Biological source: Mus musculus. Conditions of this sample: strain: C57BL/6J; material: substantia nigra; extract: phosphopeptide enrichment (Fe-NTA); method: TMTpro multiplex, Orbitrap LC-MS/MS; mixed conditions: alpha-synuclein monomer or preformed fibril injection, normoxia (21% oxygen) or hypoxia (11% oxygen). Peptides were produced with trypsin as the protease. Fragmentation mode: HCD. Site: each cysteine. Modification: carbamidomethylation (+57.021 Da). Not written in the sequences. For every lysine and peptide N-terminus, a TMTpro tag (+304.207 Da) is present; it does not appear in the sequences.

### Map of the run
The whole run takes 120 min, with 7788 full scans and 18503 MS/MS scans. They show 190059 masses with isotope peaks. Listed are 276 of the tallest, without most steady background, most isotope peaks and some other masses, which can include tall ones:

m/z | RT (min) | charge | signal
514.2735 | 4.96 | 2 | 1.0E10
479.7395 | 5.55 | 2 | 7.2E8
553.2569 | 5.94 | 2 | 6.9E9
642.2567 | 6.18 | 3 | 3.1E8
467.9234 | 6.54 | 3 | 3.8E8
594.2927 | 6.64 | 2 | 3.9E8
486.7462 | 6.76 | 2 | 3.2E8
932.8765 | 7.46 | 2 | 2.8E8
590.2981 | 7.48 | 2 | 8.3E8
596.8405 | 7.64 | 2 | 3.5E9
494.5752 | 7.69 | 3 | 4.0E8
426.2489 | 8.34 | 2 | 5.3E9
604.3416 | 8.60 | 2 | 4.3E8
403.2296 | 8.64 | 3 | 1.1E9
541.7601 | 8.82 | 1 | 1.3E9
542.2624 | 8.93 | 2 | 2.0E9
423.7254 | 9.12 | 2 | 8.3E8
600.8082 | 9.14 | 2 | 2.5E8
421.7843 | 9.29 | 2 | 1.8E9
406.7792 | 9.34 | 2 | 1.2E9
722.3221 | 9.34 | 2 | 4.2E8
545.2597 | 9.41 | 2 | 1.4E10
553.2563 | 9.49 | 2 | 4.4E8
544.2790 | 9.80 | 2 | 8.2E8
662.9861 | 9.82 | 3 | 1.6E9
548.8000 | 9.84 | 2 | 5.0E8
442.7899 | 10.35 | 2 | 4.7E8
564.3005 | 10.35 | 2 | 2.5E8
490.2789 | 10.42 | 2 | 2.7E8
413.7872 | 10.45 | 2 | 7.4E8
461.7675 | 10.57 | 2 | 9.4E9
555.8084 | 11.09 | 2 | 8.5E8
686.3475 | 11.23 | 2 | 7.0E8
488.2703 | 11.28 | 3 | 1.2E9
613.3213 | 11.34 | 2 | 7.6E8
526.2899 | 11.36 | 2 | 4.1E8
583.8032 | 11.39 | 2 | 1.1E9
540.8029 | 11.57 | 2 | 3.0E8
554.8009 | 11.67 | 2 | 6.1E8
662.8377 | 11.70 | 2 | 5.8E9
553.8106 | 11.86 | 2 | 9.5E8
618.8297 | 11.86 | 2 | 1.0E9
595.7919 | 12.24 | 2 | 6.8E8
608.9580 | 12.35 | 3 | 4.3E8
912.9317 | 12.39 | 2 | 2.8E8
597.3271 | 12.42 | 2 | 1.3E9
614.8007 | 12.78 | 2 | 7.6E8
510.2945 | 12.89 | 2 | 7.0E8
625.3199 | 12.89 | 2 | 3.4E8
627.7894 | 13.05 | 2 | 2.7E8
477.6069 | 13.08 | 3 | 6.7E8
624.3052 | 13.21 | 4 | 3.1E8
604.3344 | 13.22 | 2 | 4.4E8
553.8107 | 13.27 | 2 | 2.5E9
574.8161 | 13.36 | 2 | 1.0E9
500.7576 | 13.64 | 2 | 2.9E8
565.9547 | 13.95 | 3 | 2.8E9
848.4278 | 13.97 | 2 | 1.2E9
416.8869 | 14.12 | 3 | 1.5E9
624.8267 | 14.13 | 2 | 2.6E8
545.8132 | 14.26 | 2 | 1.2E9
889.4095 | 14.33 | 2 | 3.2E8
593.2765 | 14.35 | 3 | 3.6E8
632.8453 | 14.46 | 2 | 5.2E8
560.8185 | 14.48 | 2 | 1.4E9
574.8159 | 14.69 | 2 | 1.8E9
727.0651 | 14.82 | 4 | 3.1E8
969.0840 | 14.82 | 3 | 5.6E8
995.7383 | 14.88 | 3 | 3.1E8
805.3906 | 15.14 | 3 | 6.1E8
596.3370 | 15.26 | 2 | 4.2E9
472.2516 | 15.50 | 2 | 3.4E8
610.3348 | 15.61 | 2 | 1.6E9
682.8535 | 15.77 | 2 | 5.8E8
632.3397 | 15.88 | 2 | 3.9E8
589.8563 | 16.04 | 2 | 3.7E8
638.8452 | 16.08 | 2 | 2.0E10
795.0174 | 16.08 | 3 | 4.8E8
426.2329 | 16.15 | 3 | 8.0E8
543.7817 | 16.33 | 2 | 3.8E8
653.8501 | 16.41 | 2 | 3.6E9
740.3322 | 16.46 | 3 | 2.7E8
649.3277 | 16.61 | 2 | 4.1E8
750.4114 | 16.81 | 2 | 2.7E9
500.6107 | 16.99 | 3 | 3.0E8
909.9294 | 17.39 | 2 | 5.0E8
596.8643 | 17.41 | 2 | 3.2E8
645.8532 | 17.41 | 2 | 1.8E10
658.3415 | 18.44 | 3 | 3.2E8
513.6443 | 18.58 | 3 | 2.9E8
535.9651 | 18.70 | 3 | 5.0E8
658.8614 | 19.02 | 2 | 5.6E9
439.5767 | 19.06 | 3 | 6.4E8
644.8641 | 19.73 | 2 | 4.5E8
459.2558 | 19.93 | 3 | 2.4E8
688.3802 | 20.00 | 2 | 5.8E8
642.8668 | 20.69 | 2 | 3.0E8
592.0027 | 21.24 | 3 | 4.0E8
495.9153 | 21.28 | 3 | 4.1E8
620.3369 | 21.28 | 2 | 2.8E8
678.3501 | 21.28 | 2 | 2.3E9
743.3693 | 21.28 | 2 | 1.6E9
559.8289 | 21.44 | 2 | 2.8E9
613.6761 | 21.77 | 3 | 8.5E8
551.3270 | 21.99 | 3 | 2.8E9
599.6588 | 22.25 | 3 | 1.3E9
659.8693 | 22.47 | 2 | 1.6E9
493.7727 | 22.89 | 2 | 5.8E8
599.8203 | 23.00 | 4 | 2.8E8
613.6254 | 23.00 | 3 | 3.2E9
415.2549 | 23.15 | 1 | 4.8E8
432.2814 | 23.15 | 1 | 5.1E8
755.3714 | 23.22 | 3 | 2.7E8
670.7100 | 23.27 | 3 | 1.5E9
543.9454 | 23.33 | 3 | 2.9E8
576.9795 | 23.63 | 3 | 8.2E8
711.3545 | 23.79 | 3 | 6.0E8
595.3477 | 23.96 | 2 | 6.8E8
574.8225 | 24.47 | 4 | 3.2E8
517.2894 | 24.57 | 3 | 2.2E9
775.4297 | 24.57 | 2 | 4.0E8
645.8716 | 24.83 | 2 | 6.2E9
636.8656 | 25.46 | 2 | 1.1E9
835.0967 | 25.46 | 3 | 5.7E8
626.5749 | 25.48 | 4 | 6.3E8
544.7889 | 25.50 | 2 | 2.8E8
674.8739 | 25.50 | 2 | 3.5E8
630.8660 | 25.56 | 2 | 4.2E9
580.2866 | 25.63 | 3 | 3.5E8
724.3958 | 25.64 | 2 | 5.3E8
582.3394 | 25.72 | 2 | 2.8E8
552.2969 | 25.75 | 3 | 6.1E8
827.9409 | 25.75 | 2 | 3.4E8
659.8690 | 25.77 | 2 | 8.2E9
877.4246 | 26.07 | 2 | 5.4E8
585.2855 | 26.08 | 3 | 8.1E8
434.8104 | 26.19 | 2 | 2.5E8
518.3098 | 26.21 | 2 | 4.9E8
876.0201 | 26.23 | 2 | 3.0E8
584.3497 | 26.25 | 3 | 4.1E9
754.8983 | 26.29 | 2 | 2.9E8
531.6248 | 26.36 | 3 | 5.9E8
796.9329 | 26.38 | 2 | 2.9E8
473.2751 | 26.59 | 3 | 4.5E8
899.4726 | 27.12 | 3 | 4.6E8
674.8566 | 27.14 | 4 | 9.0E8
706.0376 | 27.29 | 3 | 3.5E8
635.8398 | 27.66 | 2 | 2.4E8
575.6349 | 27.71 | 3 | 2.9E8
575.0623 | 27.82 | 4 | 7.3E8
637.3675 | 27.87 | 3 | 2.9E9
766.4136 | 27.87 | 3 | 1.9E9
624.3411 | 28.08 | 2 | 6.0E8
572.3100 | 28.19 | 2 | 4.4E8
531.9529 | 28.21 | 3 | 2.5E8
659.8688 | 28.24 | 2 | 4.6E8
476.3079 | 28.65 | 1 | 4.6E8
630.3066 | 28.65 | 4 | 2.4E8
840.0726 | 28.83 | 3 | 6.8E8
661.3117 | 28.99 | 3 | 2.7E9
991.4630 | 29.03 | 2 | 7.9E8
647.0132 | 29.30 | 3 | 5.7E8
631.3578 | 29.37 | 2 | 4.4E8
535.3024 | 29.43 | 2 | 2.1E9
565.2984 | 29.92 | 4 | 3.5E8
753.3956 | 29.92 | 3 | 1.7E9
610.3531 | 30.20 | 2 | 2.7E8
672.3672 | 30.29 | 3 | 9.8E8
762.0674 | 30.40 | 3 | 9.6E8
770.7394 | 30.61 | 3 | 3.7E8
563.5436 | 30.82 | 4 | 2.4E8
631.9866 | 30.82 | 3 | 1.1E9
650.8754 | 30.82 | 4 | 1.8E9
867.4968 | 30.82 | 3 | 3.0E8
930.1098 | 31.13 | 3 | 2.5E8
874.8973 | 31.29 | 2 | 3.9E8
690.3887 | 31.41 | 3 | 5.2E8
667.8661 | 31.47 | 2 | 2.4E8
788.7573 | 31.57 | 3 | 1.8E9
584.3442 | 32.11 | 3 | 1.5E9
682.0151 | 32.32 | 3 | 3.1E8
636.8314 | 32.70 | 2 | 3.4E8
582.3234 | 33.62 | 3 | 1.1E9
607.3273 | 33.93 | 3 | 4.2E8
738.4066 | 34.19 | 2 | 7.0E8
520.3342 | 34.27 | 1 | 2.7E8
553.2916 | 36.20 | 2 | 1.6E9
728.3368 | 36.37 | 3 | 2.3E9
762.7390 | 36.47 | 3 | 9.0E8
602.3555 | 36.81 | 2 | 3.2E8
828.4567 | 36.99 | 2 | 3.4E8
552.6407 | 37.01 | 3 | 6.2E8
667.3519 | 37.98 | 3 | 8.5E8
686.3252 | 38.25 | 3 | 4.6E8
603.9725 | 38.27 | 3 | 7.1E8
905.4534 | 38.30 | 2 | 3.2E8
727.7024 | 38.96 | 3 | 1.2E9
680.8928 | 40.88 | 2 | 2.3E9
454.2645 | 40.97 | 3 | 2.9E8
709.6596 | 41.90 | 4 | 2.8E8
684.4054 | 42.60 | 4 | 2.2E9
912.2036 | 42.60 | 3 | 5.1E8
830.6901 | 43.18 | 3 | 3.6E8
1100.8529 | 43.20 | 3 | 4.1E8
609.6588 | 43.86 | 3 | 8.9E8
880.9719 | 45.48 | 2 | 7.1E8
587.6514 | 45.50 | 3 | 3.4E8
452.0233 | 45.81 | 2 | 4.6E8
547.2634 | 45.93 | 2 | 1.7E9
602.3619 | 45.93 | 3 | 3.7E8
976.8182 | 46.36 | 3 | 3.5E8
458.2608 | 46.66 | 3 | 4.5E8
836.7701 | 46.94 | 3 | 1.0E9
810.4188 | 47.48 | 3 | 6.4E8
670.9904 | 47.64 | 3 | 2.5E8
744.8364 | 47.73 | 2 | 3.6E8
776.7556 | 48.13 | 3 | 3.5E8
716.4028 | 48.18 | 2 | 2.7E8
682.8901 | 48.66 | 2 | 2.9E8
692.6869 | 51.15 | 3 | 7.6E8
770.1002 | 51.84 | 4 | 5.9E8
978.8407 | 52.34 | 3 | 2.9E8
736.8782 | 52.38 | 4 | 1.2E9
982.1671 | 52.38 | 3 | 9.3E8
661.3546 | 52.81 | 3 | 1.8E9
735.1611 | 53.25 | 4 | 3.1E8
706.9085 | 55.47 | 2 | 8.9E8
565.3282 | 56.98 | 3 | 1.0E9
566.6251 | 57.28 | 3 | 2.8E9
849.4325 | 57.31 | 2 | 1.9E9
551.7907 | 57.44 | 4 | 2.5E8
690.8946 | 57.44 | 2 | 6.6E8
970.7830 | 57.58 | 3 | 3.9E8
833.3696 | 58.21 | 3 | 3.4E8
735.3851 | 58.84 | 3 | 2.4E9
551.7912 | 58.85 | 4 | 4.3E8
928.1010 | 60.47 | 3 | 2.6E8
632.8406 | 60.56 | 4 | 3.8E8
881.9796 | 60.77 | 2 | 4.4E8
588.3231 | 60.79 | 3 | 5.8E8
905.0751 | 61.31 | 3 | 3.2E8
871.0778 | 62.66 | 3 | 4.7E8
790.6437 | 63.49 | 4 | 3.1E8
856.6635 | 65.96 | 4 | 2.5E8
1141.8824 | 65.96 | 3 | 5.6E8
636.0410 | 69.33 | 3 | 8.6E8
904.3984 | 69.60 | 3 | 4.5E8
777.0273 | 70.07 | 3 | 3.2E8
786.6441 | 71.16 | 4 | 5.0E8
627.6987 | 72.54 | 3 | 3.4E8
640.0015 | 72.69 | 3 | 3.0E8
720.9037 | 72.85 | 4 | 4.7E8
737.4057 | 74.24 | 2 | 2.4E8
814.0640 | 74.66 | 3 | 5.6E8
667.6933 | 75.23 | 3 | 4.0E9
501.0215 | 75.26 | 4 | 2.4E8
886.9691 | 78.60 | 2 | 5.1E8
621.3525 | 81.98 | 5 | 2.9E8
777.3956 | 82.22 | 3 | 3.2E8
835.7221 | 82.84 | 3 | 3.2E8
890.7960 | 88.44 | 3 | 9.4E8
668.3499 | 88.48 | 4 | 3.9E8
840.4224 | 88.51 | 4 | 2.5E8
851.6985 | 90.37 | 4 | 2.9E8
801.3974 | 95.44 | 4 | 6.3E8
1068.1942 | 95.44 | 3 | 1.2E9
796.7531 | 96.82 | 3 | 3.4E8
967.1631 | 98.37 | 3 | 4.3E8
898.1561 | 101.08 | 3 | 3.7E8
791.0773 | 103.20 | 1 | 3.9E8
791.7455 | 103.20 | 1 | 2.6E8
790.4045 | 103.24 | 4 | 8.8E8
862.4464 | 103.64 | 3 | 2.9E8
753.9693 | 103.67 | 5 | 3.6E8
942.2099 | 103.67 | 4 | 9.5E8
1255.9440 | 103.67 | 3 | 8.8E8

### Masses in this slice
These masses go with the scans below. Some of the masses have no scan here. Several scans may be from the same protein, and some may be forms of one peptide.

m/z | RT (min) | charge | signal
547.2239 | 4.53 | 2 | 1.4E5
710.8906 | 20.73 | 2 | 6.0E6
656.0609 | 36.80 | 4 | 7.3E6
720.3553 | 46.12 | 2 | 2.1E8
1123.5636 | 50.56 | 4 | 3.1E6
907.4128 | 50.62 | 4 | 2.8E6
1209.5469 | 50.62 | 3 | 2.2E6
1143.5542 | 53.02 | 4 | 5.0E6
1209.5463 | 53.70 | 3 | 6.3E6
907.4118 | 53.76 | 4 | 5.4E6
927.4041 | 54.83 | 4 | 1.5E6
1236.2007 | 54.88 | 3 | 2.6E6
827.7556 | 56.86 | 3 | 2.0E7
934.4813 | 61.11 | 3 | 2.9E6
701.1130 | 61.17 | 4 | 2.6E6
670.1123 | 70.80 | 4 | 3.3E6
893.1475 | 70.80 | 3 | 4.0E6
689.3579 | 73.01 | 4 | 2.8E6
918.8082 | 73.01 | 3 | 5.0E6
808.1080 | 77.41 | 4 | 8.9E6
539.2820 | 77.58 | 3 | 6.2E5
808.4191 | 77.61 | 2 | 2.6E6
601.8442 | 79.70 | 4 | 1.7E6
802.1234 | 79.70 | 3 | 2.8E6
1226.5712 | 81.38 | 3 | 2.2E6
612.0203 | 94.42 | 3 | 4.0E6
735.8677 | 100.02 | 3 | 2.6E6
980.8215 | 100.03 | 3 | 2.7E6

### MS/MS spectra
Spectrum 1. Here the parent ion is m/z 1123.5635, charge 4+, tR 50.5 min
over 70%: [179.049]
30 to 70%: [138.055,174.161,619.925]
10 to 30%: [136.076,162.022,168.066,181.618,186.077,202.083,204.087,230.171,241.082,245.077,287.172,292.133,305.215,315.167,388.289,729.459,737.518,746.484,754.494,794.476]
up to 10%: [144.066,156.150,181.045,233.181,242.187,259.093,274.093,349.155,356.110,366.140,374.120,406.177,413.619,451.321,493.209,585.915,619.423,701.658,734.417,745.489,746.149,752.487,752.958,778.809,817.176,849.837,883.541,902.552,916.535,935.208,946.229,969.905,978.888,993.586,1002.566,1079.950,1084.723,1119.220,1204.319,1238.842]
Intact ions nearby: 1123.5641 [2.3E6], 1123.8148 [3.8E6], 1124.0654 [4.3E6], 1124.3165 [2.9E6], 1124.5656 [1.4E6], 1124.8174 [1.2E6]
Sequence: KKS(+79.97)PATPQAKPDGAAGMAAEEEEDEYSGGLC
Reliability: highly likely
Lower-ranked matches: none in contention
From: Gamma-soluble NSF attachment protein (Napg, Q9CWZ7)
Interpreted peaks:
179.049 y1+
619.925 b3-H3PO4++
136.076 Y immonium
292.133 y2+
305.215 tag ion
794.476 b6-H2O++
729.459 internal-PQAK
202.083 internal-SGG
754.494 b6-H3PO4++
737.518 b1+
315.167 internal-SGGL
1238.842 b3-H3PO4+
356.110 internal-EED-H2O
778.809 b10+++
406.177 y4+
349.155 y3+
493.209 y5+
752.958 b5++
374.120 internal-EED

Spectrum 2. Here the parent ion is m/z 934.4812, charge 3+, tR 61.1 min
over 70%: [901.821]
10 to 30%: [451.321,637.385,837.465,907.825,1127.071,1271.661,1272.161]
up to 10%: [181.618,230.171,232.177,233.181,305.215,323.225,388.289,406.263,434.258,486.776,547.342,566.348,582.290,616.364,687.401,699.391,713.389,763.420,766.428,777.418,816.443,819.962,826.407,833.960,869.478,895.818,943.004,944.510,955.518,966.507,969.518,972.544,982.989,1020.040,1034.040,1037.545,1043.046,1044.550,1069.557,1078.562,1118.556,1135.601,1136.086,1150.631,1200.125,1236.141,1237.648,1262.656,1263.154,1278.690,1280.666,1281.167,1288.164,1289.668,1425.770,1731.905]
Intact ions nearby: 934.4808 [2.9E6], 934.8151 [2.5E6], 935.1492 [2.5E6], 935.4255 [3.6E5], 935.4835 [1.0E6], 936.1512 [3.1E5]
Sequence: ELS(+79.97)AERPLNEQIAEAEADK
Reliability: almost certain
Lower-ranked matches: none in contention
From: Secretogranin-3 (Scg3, P47867)
Interpreted peaks:
901.821 parent-H3PO4+++
451.321 y1+
1127.071 b18-H3PO4++
637.385 y3+
837.465 y5+
434.258 b1+
1037.545 y7+
1034.040 b16-H3PO4++
305.215 tag ion
766.428 y4+
566.348 y2+
777.418 b11-H3PO4++
869.478 b13-H3PO4++
966.507 y6+
616.364 b3-H3PO4+
1044.550 y16++
1135.601 y18-H3PO4++
833.960 b12-H3PO4++
969.518 b15-H3PO4++
486.776 b6-H3PO4++
1069.557 b17-H3PO4++
816.443 b5-H3PO4+
713.389 b10-H3PO4++
547.342 b2+
406.263 a1+
944.510 y14++
687.401 b4-H3PO4+
972.544 b6-H3PO4+
1118.556 b17++
982.989 b14++
1278.690 y9+
1150.631 y8+
826.407 b11++
1731.905 y13+
1280.666 b8+
582.290 internal-PLNEQ
1425.770 b10-H3PO4+
1262.656 b8-H2O+

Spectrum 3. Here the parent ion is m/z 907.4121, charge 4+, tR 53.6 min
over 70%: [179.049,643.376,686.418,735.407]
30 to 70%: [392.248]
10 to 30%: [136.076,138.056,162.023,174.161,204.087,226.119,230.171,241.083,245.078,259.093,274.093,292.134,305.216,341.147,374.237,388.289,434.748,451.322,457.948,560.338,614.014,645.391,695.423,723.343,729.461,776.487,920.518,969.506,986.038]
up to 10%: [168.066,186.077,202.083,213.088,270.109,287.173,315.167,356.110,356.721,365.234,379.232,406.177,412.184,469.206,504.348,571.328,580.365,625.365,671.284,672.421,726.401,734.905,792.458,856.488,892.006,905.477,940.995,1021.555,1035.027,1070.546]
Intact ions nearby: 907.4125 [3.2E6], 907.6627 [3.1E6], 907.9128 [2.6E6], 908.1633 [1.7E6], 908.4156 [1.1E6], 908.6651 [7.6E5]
Against scan 1, the neutral mass is about 864.61 Da lighter. Recurring here: scan 1's y1+, y2+ and y4+.
Sequence: SPAT(+79.97)PQAKPDGAAGMAAEEEEDEYSGGLC
Reliability: highly likely
Lower-ranked matches: none in contention
From: Gamma-soluble NSF attachment protein (Napg, Q9CWZ7)
Interpreted peaks:
179.049 y1+
735.407 b8++
643.376 b4-H3PO4+
686.418 b8-H3PO4++
392.248 b1+
729.461 internal-PQAK
305.216 tag ion
292.134 y2+
723.343 b4-H2O+
136.076 Y immonium
560.338 b3+
241.083 internal-EE-H2O
920.518 b14-H3PO4++
245.078 internal-ED
645.391 internal-KPD
259.093 internal-EE
226.119 internal-PQ
341.147 internal-PDGA
986.038 b15-H3PO4++
969.506 b14++
792.458 b10-H3PO4++
856.488 b12-H3PO4++
469.206 internal-PDGAAG
726.401 b8-H2O++
892.006 b13-H3PO4++
940.995 b13++
504.348 internal-AK
213.088 internal-PD
270.109 internal-PDG
1021.555 b16-H3PO4++
202.083 internal-SGG
905.477 b12++
315.167 internal-SGGL
1070.546 b16++
412.184 internal-PDGAA
406.177 y4+
1035.027 b15++

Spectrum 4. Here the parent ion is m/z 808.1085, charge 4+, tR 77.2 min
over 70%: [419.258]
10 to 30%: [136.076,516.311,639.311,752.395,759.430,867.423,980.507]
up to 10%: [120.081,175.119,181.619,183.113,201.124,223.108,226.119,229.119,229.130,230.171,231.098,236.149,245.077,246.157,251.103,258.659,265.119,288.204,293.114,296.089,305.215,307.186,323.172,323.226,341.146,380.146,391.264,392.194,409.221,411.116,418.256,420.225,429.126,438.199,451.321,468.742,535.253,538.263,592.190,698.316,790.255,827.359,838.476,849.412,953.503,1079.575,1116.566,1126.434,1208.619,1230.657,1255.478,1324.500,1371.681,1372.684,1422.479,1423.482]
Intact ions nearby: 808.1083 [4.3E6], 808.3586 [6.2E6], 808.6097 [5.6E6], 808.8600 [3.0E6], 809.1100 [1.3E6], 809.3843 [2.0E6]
Sequence: NPPPQDYES(+79.97)DDESYEVLDLTEYAR
Reliability: about even
Lower-ranked matches: NPPPQDYESDDES(+79.97)YEVLDLTEYAR (about even)
From: FUN14 domain-containing protein 1 (Fundc1, Q9DB70)
Interpreted peaks for the leading candidate:
419.258 b1+
867.423 y7+
136.076 Y immonium
980.507 y8+
752.395 y6+
639.311 y5+
516.311 b2+
535.253 internal-PPPQD
1079.575 y9+
538.263 y4+
409.221 y3+
175.119 y1+
391.264 a1+
953.503 b6+
1208.619 y10+
293.114 internal-YE
838.476 b5+
223.108 internal-SY-CO
438.199 internal-PPQD
251.103 internal-SY
420.225 internal-PPPQ
201.124 internal-EV-CO
305.215 tag ion
229.119 internal-EV
1116.566 b7+
246.157 y2+
341.146 internal-PQD
392.194 y3-NH3+
231.098 internal-TE
698.316 internal-PPPQDY
265.119 internal-YE-CO
323.172 internal-PPQ
229.130 y2-NH3+
226.119 internal-PQ
380.146 internal-ESY
1372.684 y11+ 13C
1371.681 y11+
849.412 y7-H2O+
245.077 internal-DE

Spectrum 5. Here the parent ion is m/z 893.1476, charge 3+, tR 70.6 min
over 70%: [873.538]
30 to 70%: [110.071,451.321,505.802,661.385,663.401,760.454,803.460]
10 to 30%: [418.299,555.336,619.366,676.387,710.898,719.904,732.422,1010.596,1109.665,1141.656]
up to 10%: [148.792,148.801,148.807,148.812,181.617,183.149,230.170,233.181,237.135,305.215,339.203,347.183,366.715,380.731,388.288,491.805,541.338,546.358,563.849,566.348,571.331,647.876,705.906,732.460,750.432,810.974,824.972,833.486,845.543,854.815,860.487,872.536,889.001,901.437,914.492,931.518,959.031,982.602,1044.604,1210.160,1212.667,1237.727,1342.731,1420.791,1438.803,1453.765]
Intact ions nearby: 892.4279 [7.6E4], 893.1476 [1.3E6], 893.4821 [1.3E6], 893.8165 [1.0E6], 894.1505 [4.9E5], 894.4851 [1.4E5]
Sequence: LQDVIHVQGGSPLQAS(+79.97)PDK
Reliability: almost certain
Lower-ranked matches: none in contention
From: cGMP-dependent protein kinase 2 (Prkg2, Q61410)
Interpreted peaks:
873.538 b5+
505.802 b6++
760.454 b4+
663.401 y3+
661.385 b3+
803.460 y5-H3PO4+
110.071 H immonium
451.321 y1+
1010.596 b6+
1141.656 y8-H3PO4+
719.904 b11++
619.366 b8++
555.336 b7++
710.898 b11-H2O++
732.422 y4-H3PO4+
418.299 b1+
1109.665 b7+
676.387 b10++
305.215 tag ion
889.001 b14++
860.487 parent-H3PO4+++
571.331 y8-H3PO4++
824.972 b13++
339.203 internal-PLQ
647.876 b9++
1342.731 y11-H3PO4+
566.348 y2+
931.518 y6-H3PO4+
982.602 a6+
959.031 b16-H3PO4++
845.543 a5+
546.358 b2+
1420.791 b11-H2O+
1237.727 b8+
1438.803 b11+
237.135 internal-HV
1044.604 y7-H3PO4+
732.460 a4+
901.437 y5+
366.715 y4-H3PO4++

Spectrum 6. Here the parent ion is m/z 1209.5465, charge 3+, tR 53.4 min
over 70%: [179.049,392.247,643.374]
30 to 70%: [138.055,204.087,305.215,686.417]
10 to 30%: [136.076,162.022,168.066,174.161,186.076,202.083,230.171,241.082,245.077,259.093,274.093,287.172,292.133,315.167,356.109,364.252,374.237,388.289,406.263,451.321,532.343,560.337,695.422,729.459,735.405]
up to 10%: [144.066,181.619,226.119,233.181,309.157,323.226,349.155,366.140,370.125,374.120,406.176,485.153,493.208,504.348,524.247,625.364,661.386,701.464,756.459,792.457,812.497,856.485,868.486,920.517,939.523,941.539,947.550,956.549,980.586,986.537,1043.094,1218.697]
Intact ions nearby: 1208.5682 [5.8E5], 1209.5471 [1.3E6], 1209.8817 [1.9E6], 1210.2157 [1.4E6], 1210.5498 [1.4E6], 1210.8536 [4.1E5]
The same neutral mass as scan 3, at another charge and at about the same time. Recurring here: scan 3's b1+, b3+, b8++, y1+, y2+ and y4+.
Sequence: SPAT(+79.97)PQAKPDGAAGMAAEEEEDEYSGGLC
Reliability: almost certain
Lower-ranked matches: none in contention
From: Gamma-soluble NSF attachment protein (Napg, Q9CWZ7)
Interpreted peaks:
643.374 b4-H3PO4+
179.049 y1+
392.247 b1+
305.215 tag ion
686.417 b8-H3PO4++
729.459 internal-PQAK
735.405 b8++
292.133 y2+
560.337 b3+
364.252 a1+
136.076 Y immonium
202.083 internal-SGG
245.077 internal-ED
259.093 internal-EE
241.082 internal-EE-H2O
532.343 a3+
315.167 internal-SGGL
356.109 internal-EED-H2O
792.457 b10-H3PO4++
856.485 b12-H3PO4++
493.208 y5+
939.523 b7-H3PO4+
920.517 b14-H3PO4++
941.539 internal-PQAKPD
504.348 internal-AK
374.120 internal-EED
226.119 internal-PQ
406.176 y4+
349.155 y3+
868.486 b6-H3PO4+

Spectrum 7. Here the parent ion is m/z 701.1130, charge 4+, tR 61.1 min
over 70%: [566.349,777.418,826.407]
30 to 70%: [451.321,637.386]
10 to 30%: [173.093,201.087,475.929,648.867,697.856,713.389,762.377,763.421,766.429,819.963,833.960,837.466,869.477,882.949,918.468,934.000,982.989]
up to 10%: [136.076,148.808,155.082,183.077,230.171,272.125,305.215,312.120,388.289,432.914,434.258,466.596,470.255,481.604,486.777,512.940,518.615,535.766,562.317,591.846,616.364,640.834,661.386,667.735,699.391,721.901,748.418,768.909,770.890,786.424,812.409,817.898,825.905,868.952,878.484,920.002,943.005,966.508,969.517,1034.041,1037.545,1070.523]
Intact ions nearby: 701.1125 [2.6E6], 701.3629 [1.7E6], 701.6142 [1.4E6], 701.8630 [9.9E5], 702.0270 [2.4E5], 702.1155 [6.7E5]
Same neutral mass as scan 2, in a different charge state and at about the same time. Recurring here: that scan's b14++, y1+, y2+, y3+, y4+, y5+, y6+ and y7+.
Sequence: ELS(+79.97)AERPLNEQIAEAEADK
Reliability: almost certain
Lower-ranked matches: none in contention
From: Secretogranin-3 (Scg3, P47867)
Interpreted peaks:
826.407 b11++
777.418 b11-H3PO4++
566.349 y2+
637.386 y3+
451.321 y1+
201.087 internal-AE
762.377 b10++
833.960 b12-H3PO4++
766.429 y4+
934.000 b14-H3PO4++
713.389 b10-H3PO4++
869.477 b13-H3PO4++
882.949 b12++
648.867 b9-H3PO4++
697.856 b9++
837.466 y5+
918.468 b13++
982.989 b14++
173.093 internal-AE-CO
486.777 b6-H3PO4++
591.846 b8-H3PO4++
305.215 tag ion
969.517 b15-H3PO4++
434.258 b1+
748.418 y4-H2O+
183.077 internal-AE-H2O
966.508 y6+
640.834 b8++
616.364 b3-H3PO4+
535.766 b6++
272.125 internal-AEA
817.898 b11-NH3++
1070.523 b6+
1037.545 y7+
1034.041 b16-H3PO4++

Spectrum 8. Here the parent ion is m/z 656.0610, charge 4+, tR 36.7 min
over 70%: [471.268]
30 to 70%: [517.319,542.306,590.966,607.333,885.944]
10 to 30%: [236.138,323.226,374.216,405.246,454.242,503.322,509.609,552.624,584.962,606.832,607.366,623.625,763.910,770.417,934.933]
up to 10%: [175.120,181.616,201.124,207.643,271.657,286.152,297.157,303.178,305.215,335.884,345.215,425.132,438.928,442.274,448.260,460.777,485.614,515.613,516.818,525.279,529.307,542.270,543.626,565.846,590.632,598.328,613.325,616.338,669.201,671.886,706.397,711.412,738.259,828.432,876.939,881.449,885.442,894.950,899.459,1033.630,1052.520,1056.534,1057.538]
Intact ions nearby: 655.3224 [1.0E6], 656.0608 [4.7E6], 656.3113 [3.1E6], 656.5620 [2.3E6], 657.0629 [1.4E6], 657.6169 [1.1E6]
Sequence: no peptide assigned

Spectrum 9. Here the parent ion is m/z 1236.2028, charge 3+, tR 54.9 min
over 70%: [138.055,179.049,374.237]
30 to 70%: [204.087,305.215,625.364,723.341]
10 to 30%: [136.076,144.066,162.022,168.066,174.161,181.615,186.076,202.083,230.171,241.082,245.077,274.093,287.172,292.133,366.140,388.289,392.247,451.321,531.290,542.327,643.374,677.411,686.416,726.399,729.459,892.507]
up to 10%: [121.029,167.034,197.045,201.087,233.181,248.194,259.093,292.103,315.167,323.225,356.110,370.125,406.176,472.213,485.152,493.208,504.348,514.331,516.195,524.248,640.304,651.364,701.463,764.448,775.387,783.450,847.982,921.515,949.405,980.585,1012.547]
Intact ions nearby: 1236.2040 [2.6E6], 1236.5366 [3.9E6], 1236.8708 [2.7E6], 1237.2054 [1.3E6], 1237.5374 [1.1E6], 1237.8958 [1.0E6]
Compared with scan 3, the neutral mass is about 79.97 Da heavier. The peaks in common include scan 3's y1+, y2+ and y4+. Moved by the same mass, divided by the ion's charge: that scan's b1+ to 472.213, b3+ to 640.304, b8++ to 775.387.
Sequence: S(+79.97)PAT(+79.97)PQAKPDGAAGMAAEEEEDEYSGGLC
Reliability: highly likely
Lower-ranked matches: none in contention
From: Gamma-soluble NSF attachment protein (Napg, Q9CWZ7)
Interpreted peaks:
179.049 y1+
723.341 b4-H3PO4+
305.215 tag ion
729.459 internal-PQAK
292.133 y2+
726.399 b8-H3PO4++
542.327 b3-H3PO4+
136.076 Y immonium
202.083 internal-SGG
640.304 b3+
315.167 internal-SGGL
775.387 b8++
472.213 b1+
493.208 y5+
406.176 y4+

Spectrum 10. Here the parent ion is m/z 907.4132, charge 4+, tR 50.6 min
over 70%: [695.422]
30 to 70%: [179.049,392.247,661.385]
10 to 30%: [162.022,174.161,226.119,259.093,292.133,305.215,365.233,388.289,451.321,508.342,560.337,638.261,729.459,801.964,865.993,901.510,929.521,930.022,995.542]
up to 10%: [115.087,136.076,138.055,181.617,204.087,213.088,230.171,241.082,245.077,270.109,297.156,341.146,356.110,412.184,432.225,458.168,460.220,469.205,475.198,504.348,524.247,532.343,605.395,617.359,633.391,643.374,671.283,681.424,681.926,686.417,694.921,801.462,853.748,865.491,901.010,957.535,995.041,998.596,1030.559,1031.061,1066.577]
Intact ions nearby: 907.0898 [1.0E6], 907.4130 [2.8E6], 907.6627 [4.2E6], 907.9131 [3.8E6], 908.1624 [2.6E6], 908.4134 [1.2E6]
The same precursor as scan 3, but 3 min earlier. A modification may sit on another residue here, which would move the fragments between the two sites. The peaks in common include scan 3's b1+, b3+, y1+ and y2+.
Sequence: SPATPQAKPDGAAGMAAEEEEDEYS(+79.97)GGLC
Reliability: highly likely
Lower-ranked matches: SPATPQAKPDGAAGMAAEEEEDEY(+79.97)SGGLC (less likely)
From: Gamma-soluble NSF attachment protein (Napg, Q9CWZ7)
Interpreted peaks for the leading candidate:
695.422 b8++
661.385 b4+
179.049 y1+
392.247 b1+
560.337 b3+
930.022 b14++ 13C
305.215 tag ion
729.459 internal-PQAK
929.521 b14++
226.119 internal-PQ
292.133 y2+
638.261 y6-H3PO4+
995.542 b15++ 13C
901.510 b13++ 13C
259.093 internal-EE
865.993 b12++ 13C
801.964 b10++ 13C
643.374 b4-H2O+
1031.061 b16++ 13C
341.146 internal-PDGA
136.076 Y immonium
241.082 internal-EE-H2O
901.010 b13++
297.156 internal-PQA
865.491 b12++
801.462 b10++
504.348 internal-AK
633.391 a4+
469.205 internal-PDGAAG
995.041 b15++
270.109 internal-PDG
686.417 b8-H2O++
412.184 internal-PDGAA
245.077 internal-ED
475.198 y5-H3PO4+
532.343 a3+
213.088 internal-PD
1030.559 b16++
957.535 b7+

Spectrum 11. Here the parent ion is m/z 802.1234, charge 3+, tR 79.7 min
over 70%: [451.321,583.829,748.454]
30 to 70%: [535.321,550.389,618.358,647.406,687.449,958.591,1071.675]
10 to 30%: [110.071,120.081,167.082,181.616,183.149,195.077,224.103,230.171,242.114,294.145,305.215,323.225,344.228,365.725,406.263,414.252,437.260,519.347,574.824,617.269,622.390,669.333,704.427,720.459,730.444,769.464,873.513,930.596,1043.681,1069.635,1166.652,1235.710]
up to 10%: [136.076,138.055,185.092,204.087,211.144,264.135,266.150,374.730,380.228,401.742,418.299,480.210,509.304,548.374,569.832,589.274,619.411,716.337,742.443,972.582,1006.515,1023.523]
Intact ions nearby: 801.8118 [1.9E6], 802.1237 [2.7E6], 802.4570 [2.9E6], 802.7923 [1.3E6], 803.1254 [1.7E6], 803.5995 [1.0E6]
Sequence: TLQTPLLPS(+79.97)PVADHVK
Reliability: almost certain
Lower-ranked matches: none in contention
From: Erythrocyte membrane protein band 4.1 like 4b (Epb41l4b, A2ALK6)
Interpreted peaks:
748.454 b4+
451.321 y1+
958.591 b6+
647.406 b3+
1071.675 b7+
550.389 y2+
687.449 y3+
618.358 y9-H3PO4++
535.321 y7++
1235.710 y9-H3PO4+
519.347 b2+
110.071 H immonium
406.263 b1+
730.444 b4-H2O+
873.513 y5+
930.596 a6+
344.228 y3++
437.260 y5++
305.215 tag ion
1043.681 a7+
769.464 parent-H3PO4+++
1069.635 y7+
720.459 a4+
183.149 internal-PL-CO
211.144 internal-PL
569.832 y8-H3PO4++
972.582 y6+
401.742 y4++
619.411 a3+

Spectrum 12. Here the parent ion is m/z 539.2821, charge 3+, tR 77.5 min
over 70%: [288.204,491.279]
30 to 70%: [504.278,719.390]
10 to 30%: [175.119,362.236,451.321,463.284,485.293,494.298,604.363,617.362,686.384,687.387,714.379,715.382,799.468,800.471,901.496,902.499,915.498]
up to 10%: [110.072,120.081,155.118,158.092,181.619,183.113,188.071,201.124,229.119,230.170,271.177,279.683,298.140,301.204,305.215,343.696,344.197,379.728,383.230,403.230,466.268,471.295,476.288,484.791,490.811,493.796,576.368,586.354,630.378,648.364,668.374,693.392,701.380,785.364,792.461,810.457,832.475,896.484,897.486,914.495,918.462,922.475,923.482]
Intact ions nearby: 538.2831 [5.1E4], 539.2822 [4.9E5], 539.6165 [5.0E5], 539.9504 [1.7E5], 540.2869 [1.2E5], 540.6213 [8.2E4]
Sequence: GELDLS(+79.97)LTDLR
Reliability: almost certain
Lower-ranked matches: none in contention
From: Transmembrane protein 200C (Tmem200c, J3QK46)
Interpreted peaks:
288.204 y2+
491.279 b2+
719.390 b4+
504.278 y4+
604.363 b3+
686.384 y6-H3PO4+
175.119 y1+
362.236 b1+
463.284 a2+
902.499 b6-H3PO4+ 13C
799.468 y7-H3PO4+
901.496 b6-H3PO4+
617.362 y5+
403.230 y3+
914.495 y8-H3PO4+
201.124 internal-LD-CO
343.696 y6-H3PO4++
576.368 a3+
229.119 internal-LD
271.177 y2-NH3+
305.215 tag ion
158.092 y1-NH3+
701.380 b4-H2O+
832.475 b5+
586.354 b3-H2O+

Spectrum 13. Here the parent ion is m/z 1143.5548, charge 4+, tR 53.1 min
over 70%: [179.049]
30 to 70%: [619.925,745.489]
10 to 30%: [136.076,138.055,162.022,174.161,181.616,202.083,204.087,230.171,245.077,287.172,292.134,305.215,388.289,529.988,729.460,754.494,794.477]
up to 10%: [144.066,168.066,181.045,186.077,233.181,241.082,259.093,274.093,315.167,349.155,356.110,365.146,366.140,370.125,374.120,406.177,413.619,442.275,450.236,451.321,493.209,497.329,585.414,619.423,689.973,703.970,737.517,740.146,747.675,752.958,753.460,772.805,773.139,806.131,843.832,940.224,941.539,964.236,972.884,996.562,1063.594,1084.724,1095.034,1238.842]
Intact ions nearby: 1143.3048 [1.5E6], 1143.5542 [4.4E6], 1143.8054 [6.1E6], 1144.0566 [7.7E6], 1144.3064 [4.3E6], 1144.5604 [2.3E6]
Against scan 1, this peptide measures about 79.97 Da heavier. Recurring here: that scan's b1+, b5++, y1+, y2+, y3+, y4+ and y5+.
Sequence: KKS(+79.97)PAT(+79.97)PQAKPDGAAGMAAEEEEDEYSGGLC
Reliability: more likely than not
Lower-ranked matches: KKS(+79.97)PATPQAKPDGAAGMAAEEEEDEY(+79.97)SGGLC (less likely)
From: Gamma-soluble NSF attachment protein (Napg, Q9CWZ7)
Interpreted peaks for the leading candidate:
179.049 y1+
619.925 b3-H3PO4++
794.477 b6-H3PO4++
292.134 y2+
136.076 Y immonium
729.460 internal-PQAK
305.215 tag ion
202.083 internal-SGG
315.167 internal-SGGL
493.209 y5+
737.517 b1+
1238.842 b3-H3PO4+
585.414 b2++
406.177 y4+
349.155 y3+
703.970 b5-H3PO4++
941.539 internal-PQAKPD
356.110 internal-EED-H2O
753.460 b5++ 13C
374.120 internal-EED
752.958 b5++
365.146 internal-YSGG

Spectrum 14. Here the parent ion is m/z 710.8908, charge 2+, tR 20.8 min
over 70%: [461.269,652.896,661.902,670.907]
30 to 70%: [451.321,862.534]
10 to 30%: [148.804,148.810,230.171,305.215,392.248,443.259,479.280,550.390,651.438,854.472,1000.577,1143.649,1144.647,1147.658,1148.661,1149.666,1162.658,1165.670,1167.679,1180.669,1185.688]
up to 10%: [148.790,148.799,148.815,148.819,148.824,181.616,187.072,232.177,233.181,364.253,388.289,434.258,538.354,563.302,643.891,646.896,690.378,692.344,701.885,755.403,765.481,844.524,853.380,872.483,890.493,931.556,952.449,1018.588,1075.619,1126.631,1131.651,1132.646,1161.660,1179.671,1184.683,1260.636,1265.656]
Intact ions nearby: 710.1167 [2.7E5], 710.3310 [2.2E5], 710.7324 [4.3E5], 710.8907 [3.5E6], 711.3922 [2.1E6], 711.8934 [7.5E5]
Sequence: SS(+79.97)PNTVK
Reliability: almost certain
Lower-ranked matches: none in contention
From: Muscarinic acetylcholine receptor M1 (Chrm1, P12657)
Interpreted peaks:
661.902 parent-H3PO4++
461.269 b2-H3PO4+
451.321 y1+
862.534 y5+
305.215 tag ion
550.390 y2+
651.438 y3+
392.248 b1+
931.556 y6-H3PO4+
701.885 parent-H2O++
765.481 y4+
844.524 y5-H2O+
872.483 b6-H3PO4+
364.253 a1+
853.380 b5-H2O+
952.449 b6-H2O+

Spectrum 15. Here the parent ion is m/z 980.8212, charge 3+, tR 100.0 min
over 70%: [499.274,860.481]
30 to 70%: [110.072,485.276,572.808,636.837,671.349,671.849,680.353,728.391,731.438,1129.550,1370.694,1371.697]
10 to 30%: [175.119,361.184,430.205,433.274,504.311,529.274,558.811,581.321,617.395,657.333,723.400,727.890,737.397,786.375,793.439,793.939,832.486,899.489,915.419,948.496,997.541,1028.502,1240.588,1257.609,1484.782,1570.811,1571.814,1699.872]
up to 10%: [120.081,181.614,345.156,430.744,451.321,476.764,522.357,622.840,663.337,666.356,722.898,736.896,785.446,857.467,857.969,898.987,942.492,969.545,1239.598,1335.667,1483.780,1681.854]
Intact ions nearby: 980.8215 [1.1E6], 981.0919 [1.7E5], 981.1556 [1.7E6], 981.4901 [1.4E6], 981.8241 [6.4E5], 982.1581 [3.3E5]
Sequence: QALNEHFQSILQTLEEQVS(+79.97)GER
Reliability: almost certain
Lower-ranked matches: none in contention
From: Amyloid beta precursor like protein 1 (Aplp1, Q03157)
Interpreted peaks:
860.481 b5+
499.274 b6++
671.849 b9-H2O++ 13C
671.349 b9-H2O++
110.072 H immonium
680.353 b9++
636.837 b8++
1371.697 y12-H3PO4+ 13C
572.808 b7++
1370.694 y12-H3PO4+
1129.550 y10-H3PO4+
731.438 b4+
728.391 b10-H2O++ 13C
617.395 b3+
1257.609 y11-H3PO4+
727.890 b10-H2O++
504.311 b2+
1571.814 y14-H3PO4+ 13C
1028.502 y9-H3PO4+
786.375 y7-H3PO4+
361.184 y3+
915.419 y8-H3PO4+
433.274 b1+
997.541 b6+
737.397 b10++ 13C
793.939 b11++ 13C
175.119 y1+
657.333 y6-H3PO4+
529.274 y5-H3PO4+
1570.811 y14-H3PO4+
1484.782 y13-H3PO4+ 13C
430.205 y4-H3PO4+
793.439 b11++
832.486 a5+
899.489 b13-H2O++ 13C
736.896 b10++
1483.780 y13-H3PO4+
857.969 b12++ 13C
120.081 F immonium
857.467 b12++
898.987 b13-H2O++
969.545 a6+

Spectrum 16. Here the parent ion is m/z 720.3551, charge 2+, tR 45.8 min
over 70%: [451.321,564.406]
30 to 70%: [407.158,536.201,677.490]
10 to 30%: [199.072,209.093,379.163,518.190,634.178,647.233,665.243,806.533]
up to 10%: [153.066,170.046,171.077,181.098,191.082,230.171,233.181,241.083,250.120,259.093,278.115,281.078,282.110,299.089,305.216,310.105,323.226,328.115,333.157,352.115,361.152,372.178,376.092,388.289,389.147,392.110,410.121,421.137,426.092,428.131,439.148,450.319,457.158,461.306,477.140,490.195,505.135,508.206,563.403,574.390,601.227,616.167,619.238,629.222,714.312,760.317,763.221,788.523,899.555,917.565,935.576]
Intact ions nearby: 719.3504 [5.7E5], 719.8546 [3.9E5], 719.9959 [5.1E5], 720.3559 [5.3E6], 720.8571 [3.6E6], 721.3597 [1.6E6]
Sequence: no reliable match

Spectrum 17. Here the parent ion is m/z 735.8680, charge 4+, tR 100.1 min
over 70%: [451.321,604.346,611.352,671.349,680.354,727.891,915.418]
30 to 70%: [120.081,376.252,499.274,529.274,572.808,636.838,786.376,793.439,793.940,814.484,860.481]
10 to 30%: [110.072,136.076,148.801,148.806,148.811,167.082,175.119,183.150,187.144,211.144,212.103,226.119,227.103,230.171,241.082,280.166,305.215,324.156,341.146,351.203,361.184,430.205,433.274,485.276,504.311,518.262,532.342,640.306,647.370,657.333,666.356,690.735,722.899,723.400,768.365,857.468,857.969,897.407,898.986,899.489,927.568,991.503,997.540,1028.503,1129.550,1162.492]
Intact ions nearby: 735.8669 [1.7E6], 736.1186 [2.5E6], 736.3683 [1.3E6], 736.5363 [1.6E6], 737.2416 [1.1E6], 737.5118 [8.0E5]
The same neutral mass as scan 15, at another charge and at about the same time. Recurring here: that scan's b6++, b7++, b8++, b9++, b11++, b12++, y1+ and y3+.
Sequence: QALNEHFQSILQTLEEQVS(+79.97)GER
Reliability: almost certain
Lower-ranked matches: none in contention
From: Amyloid beta precursor like protein 1 (Aplp1, Q03157)
Interpreted peaks:
671.349 b9-H2O++
680.354 b9++
727.891 b10-H2O++
915.418 y8-H3PO4+
636.838 b8++
786.376 y7-H3PO4+
499.274 b6++
120.081 F immonium
793.940 b11++ 13C
529.274 y5-H3PO4+
860.481 b5+
793.439 b11++
572.808 b7++
899.489 b13-H2O++ 13C
430.205 y4-H3PO4+
657.333 y6-H3PO4+
857.969 b12++ 13C
305.215 tag ion
110.072 H immonium
1129.550 y10-H3PO4+
175.119 y1+
361.184 y3+
898.986 b13-H2O++
1028.503 y9-H3PO4+
997.540 b6+
857.468 b12++
433.274 b1+
504.311 b2+

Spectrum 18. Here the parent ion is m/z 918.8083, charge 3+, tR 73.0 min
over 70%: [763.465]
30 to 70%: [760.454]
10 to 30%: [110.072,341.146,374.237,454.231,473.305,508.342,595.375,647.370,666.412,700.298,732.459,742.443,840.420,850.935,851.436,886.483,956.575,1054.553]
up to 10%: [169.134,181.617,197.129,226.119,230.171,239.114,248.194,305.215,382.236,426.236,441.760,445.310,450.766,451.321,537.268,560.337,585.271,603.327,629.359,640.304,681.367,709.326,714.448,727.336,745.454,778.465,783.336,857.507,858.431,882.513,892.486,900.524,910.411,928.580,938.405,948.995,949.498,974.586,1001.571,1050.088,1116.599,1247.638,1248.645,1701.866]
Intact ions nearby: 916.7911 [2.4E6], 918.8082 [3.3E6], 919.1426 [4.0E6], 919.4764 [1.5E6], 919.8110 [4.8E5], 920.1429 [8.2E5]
Sequence: S(+79.97)VSSIPVPQDIMDTHPASGK
Reliability: highly likely
Lower-ranked matches: none in contention
From: Autophagy-related protein 16-1 (Atg16l1, Q8C0J2)
Interpreted peaks:
763.465 y5+
760.454 b5-H3PO4+
956.575 b7-H3PO4+
341.146 internal-PQD
851.436 y13++ 13C
840.420 b5-H2O+
110.072 H immonium
595.375 y3+
647.370 b4-H3PO4+
666.412 y4+
473.305 b2-H3PO4+
454.231 internal-PQDI
850.935 y13++
700.298 internal-PQDIMD
1054.553 b7+
508.342 y2+
226.119 internal-PQ
305.215 tag ion
727.336 b4-H2O+
900.524 y6+
1001.571 y7+
441.760 y6-H2O++
560.337 b3-H3PO4+
858.431 b5+
239.114 internal-TH
451.321 y1+
1248.645 y9+ 13C
857.507 b6-H3PO4+
1116.599 y8+
382.236 y5++
169.134 internal-PV-CO
1247.638 y9+
537.268 internal-PVPQD
450.766 y6++
640.304 b3-H2O+
882.513 y6-H2O+
585.271 internal-PQDIM
745.454 y5-H2O+
948.995 y15++
197.129 internal-PV

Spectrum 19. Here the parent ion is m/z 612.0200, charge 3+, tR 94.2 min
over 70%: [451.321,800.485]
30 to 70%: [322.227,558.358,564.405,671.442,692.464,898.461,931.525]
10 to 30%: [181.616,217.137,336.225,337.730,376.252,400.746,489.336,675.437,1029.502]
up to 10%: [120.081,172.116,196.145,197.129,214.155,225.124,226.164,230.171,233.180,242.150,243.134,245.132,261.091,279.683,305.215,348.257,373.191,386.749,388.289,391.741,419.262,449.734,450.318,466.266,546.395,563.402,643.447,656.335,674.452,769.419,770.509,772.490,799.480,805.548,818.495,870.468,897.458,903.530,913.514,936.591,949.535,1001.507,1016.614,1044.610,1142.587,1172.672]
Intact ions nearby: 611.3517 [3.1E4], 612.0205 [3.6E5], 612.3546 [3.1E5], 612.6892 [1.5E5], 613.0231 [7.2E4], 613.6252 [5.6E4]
Sequence: ALS(+79.97)LEMIQLK
Reliability: almost certain
Lower-ranked matches: none in contention
From: cGMP-dependent protein kinase 2 (Prkg2, Q61410)
Interpreted peaks:
451.321 y1+
800.485 b5-H3PO4+
564.405 y2+
931.525 b6-H3PO4+
898.461 b5+
671.442 b4-H3PO4+
692.464 y3+
558.358 b3-H3PO4+
675.437 y3-NH3+
376.252 b1+
1029.502 b6+
489.336 b2+
217.137 internal-MI-CO
805.548 y4+
242.150 internal-IQ
1044.610 b7-H3PO4+
305.215 tag ion
674.452 y3-H2O+
1001.507 a6+
214.155 internal-IQ-CO
769.419 b4+
1142.587 b7+
373.191 internal-MIQ
225.124 internal-LE-H2O
870.468 a5+
348.257 a1+
245.132 internal-MI
936.591 y5+
226.164 y1++
243.134 internal-LE
656.335 b3+
1172.672 b8-H3PO4+
546.395 y2-H2O+
261.091 internal-EM

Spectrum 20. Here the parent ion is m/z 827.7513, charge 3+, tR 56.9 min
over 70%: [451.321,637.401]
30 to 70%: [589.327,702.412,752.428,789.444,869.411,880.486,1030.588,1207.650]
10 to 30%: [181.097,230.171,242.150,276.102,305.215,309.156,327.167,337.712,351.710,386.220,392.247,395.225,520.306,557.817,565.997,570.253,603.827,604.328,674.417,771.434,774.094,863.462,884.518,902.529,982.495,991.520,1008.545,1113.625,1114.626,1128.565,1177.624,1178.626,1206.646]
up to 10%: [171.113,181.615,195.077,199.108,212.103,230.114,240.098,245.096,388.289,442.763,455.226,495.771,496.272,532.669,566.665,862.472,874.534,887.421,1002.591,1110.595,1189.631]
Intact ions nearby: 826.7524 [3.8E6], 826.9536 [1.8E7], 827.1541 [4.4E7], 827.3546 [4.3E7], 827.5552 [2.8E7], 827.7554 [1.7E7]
Sequence: SQS(+79.97)LSLQM(+15.99)PTQQDWK
Reliability: almost certain
Lower-ranked matches: none in contention
From: AMP deaminase 3 (Ampd3, O08739)
Interpreted peaks:
451.321 y1+
637.401 y2+
752.428 y3+
702.412 b4-H3PO4+
869.411 b5-H2O+
789.444 b5-H3PO4+
880.486 y4+
589.327 b3-H3PO4+
1030.588 b7-H3PO4+
1207.650 y7+ 13C
1206.646 y7+
902.529 b6-H3PO4+
520.306 b2+
863.462 y4-NH3+
982.495 b6-H2O+
1128.565 b7+
392.247 b1+
309.156 internal-PTQ-H2O
991.520 y5-NH3+
305.215 tag ion
570.253 internal-PTQQD
1008.545 y5+
242.150 internal-LQ
327.167 internal-PTQ
1178.626 b8-H3PO4+ 13C
604.328 y7++ 13C
603.827 y7++
181.097 internal-PT-H2O
1177.624 b8-H3PO4+
276.102 internal-QM(+15.99)
199.108 internal-PT
171.113 internal-PT-CO
455.226 internal-PTQQ
887.421 b5+
245.096 internal-M(+15.99)P
862.472 y4-H2O+
230.114 internal-TQ
212.103 internal-TQ-H2O
496.272 y5-H2O++ 13C
495.771 y5-H2O++

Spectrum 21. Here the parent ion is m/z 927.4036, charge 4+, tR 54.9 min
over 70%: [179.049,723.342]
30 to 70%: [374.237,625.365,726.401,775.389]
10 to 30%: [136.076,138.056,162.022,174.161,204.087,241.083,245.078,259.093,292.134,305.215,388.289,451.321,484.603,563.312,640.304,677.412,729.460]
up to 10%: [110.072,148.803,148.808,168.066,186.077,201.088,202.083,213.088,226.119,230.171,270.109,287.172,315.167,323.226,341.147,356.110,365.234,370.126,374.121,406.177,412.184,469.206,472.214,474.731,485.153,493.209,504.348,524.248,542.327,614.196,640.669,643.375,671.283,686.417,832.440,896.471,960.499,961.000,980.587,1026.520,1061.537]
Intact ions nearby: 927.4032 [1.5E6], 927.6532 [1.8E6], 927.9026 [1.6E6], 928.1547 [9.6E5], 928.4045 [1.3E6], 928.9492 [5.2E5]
The same neutral mass as scan 9, in a different charge state and at about the same time. Recurring here: scan 9's b1+, b3+, b8++, y1+, y2+, y4+ and y5+.
Sequence: S(+79.97)PAT(+79.97)PQAKPDGAAGMAAEEEEDEYSGGLC
Reliability: highly likely
Lower-ranked matches: none in contention
From: Gamma-soluble NSF attachment protein (Napg, Q9CWZ7)
Interpreted peaks:
179.049 y1+
723.342 b4-H3PO4+
726.401 b8-H3PO4++
775.389 b8++
729.460 internal-PQAK
292.134 y2+
136.076 Y immonium
640.304 b3+
305.215 tag ion
542.327 b3-H3PO4+
472.214 b1+
356.110 internal-EED-H2O
341.147 internal-PDGA
469.206 internal-PDGAAG
493.209 y5+
270.109 internal-PDG
374.121 internal-EED
961.000 b14-H3PO4++ 13C
315.167 internal-SGGL
202.083 internal-SGG
832.440 b10-H3PO4++
406.177 y4+
412.184 internal-PDGAA
896.471 b12-H3PO4++
960.499 b14-H3PO4++
1061.537 b16-H3PO4++

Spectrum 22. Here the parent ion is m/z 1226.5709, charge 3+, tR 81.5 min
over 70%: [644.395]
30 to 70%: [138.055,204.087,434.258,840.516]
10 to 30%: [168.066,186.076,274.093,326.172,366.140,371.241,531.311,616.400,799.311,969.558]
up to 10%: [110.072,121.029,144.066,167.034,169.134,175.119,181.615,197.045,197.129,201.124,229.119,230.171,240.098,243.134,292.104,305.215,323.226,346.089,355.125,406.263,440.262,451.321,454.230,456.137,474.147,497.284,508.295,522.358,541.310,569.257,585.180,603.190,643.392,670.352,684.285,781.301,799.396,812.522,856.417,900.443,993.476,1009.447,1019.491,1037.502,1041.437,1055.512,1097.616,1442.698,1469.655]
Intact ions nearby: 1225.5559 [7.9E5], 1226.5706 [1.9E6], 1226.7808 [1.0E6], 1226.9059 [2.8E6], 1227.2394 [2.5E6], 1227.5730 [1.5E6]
Sequence: EPLPVEQDDDIEVIVDETSDHTEETS(+79.97)PVR
Reliability: highly likely
Lower-ranked matches: none in contention
From: Autophagy-related protein 16-1 (Atg16l1, Q8C0J2)
Interpreted peaks:
644.395 b3+
434.258 b1+
840.516 b5+
371.241 y3+
616.400 a3+
969.558 b6+
326.172 internal-PVE
531.311 b2+
175.119 y1+
305.215 tag ion
1442.698 b10+
406.263 a1+
169.134 internal-PV-CO
454.230 internal-PVEQ
1037.502 y9-H3PO4+
474.147 internal-QDDD
197.129 internal-PV
569.257 internal-PVEQD
812.522 a5+
346.089 internal-DDD
229.119 internal-VE
201.124 internal-VE-CO
110.072 H immonium
670.352 y6-H3PO4+
684.285 internal-PVEQDD
541.310 y5-H3PO4+
900.443 y8-H3PO4+
1097.616 b7+
440.262 y4-H3PO4+
1469.655 y13-H3PO4+
243.134 internal-IE
799.396 y7-H3PO4+

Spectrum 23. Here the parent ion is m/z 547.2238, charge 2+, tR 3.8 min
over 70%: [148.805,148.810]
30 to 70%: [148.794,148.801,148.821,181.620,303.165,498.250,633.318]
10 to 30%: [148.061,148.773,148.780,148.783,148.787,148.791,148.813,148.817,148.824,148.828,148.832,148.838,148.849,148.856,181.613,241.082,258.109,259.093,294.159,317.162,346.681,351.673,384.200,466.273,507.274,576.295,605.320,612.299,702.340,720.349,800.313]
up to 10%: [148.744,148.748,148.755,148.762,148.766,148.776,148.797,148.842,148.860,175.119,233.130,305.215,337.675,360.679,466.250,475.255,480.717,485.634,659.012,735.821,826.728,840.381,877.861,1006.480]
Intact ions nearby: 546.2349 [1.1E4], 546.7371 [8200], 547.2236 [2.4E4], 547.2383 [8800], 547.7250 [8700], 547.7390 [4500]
Sequence: SDS(+79.97)GSQE
Reliability: highly likely
Lower-ranked matches: none in contention
From: Synaptic vesicle 2-related protein (Svop, Q8BFT9)
Interpreted peaks:
633.318 b4-H3PO4+
258.109 y2-H2O+
507.274 b2+
259.093 y2-NH3+
720.349 b5-H3PO4+
576.295 b3-H3PO4+
148.061 y1+
800.313 b5-H2O+
305.215 tag ion

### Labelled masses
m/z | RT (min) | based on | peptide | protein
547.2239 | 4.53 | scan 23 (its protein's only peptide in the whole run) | SDS(+79.97)GSQE | Svop (rests on one peptide)
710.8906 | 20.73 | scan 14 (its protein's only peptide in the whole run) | SS(+79.97)PNTVK | Chrm1 (rests on one peptide)
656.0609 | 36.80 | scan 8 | unassigned | -
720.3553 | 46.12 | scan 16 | unassigned | -
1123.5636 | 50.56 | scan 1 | KKS(+79.97)PATPQAKPDGAAGMAAEEEEDEYSGGLC | Napg
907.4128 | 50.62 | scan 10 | SPATPQAKPDGAAGMAAEEEEDEYS(+79.97)GGLC (site uncertain) | Napg
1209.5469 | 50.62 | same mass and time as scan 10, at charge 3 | SPATPQAKPDGAAGMAAEEEEDEYS(+79.97)GGLC (site uncertain) | Napg
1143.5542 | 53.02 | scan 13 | KKS(+79.97)PAT(+79.97)PQAKPDGAAGMAAEEEEDEYSGGLC (site uncertain) | Napg
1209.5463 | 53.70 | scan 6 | SPAT(+79.97)PQAKPDGAAGMAAEEEEDEYSGGLC | Napg
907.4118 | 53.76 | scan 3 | SPAT(+79.97)PQAKPDGAAGMAAEEEEDEYSGGLC | Napg
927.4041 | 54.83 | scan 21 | S(+79.97)PAT(+79.97)PQAKPDGAAGMAAEEEEDEYSGGLC | Napg
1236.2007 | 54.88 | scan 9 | S(+79.97)PAT(+79.97)PQAKPDGAAGMAAEEEEDEYSGGLC | Napg
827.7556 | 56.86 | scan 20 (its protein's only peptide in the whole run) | SQS(+79.97)LSLQM(+15.99)PTQQDWK | Ampd3 (rests on one peptide)
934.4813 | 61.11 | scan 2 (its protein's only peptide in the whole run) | ELS(+79.97)AERPLNEQIAEAEADK | Scg3 (rests on one peptide)
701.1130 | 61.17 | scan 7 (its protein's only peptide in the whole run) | ELS(+79.97)AERPLNEQIAEAEADK | Scg3 (rests on one peptide)
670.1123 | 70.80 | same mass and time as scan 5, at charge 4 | LQDVIHVQGGSPLQAS(+79.97)PDK | Prkg2
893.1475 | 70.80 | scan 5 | LQDVIHVQGGSPLQAS(+79.97)PDK | Prkg2
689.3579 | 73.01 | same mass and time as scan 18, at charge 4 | S(+79.97)VSSIPVPQDIMDTHPASGK | Atg16l1
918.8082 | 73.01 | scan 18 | S(+79.97)VSSIPVPQDIMDTHPASGK | Atg16l1
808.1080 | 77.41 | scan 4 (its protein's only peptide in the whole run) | NPPPQDYES(+79.97)DDESYEVLDLTEYAR (site uncertain) | Fundc1 (rests on one peptide)
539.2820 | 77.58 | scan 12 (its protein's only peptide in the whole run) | GELDLS(+79.97)LTDLR | Tmem200c (rests on one peptide)
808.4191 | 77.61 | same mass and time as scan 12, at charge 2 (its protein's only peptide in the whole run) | GELDLS(+79.97)LTDLR | Tmem200c (rests on one peptide)
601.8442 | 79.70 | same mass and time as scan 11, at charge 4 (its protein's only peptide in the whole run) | TLQTPLLPS(+79.97)PVADHVK | Epb41l4b (rests on one peptide)
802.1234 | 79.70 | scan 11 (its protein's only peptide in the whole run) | TLQTPLLPS(+79.97)PVADHVK | Epb41l4b (rests on one peptide)
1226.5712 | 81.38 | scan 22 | EPLPVEQDDDIEVIVDETSDHTEETS(+79.97)PVR | Atg16l1
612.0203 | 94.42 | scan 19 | ALS(+79.97)LEMIQLK | Prkg2
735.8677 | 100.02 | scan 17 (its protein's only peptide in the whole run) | QALNEHFQSILQTLEEQVS(+79.97)GER | Aplp1 (rests on one peptide)
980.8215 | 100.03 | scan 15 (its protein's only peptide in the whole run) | QALNEHFQSILQTLEEQVS(+79.97)GER | Aplp1 (rests on one peptide)

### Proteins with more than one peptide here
- Scans 1, 3, 6, 9, 10, 13 and 21: 2 peptides of Gamma-soluble NSF attachment protein (Napg, Q9CWZ7). These scans cover residues 282-312 of its 312 residues.
- Scans 5 and 19: 2 peptides of cGMP-dependent protein kinase 2 (Prkg2, Q61410). These scans cover residues 82-100 and 429-438 of its 762 residues.
- Scans 18 and 22: 2 peptides of Autophagy-related protein 16-1 (Atg16l1, Q8C0J2). These scans cover residues 230-258 and 287-306 of its 607 residues.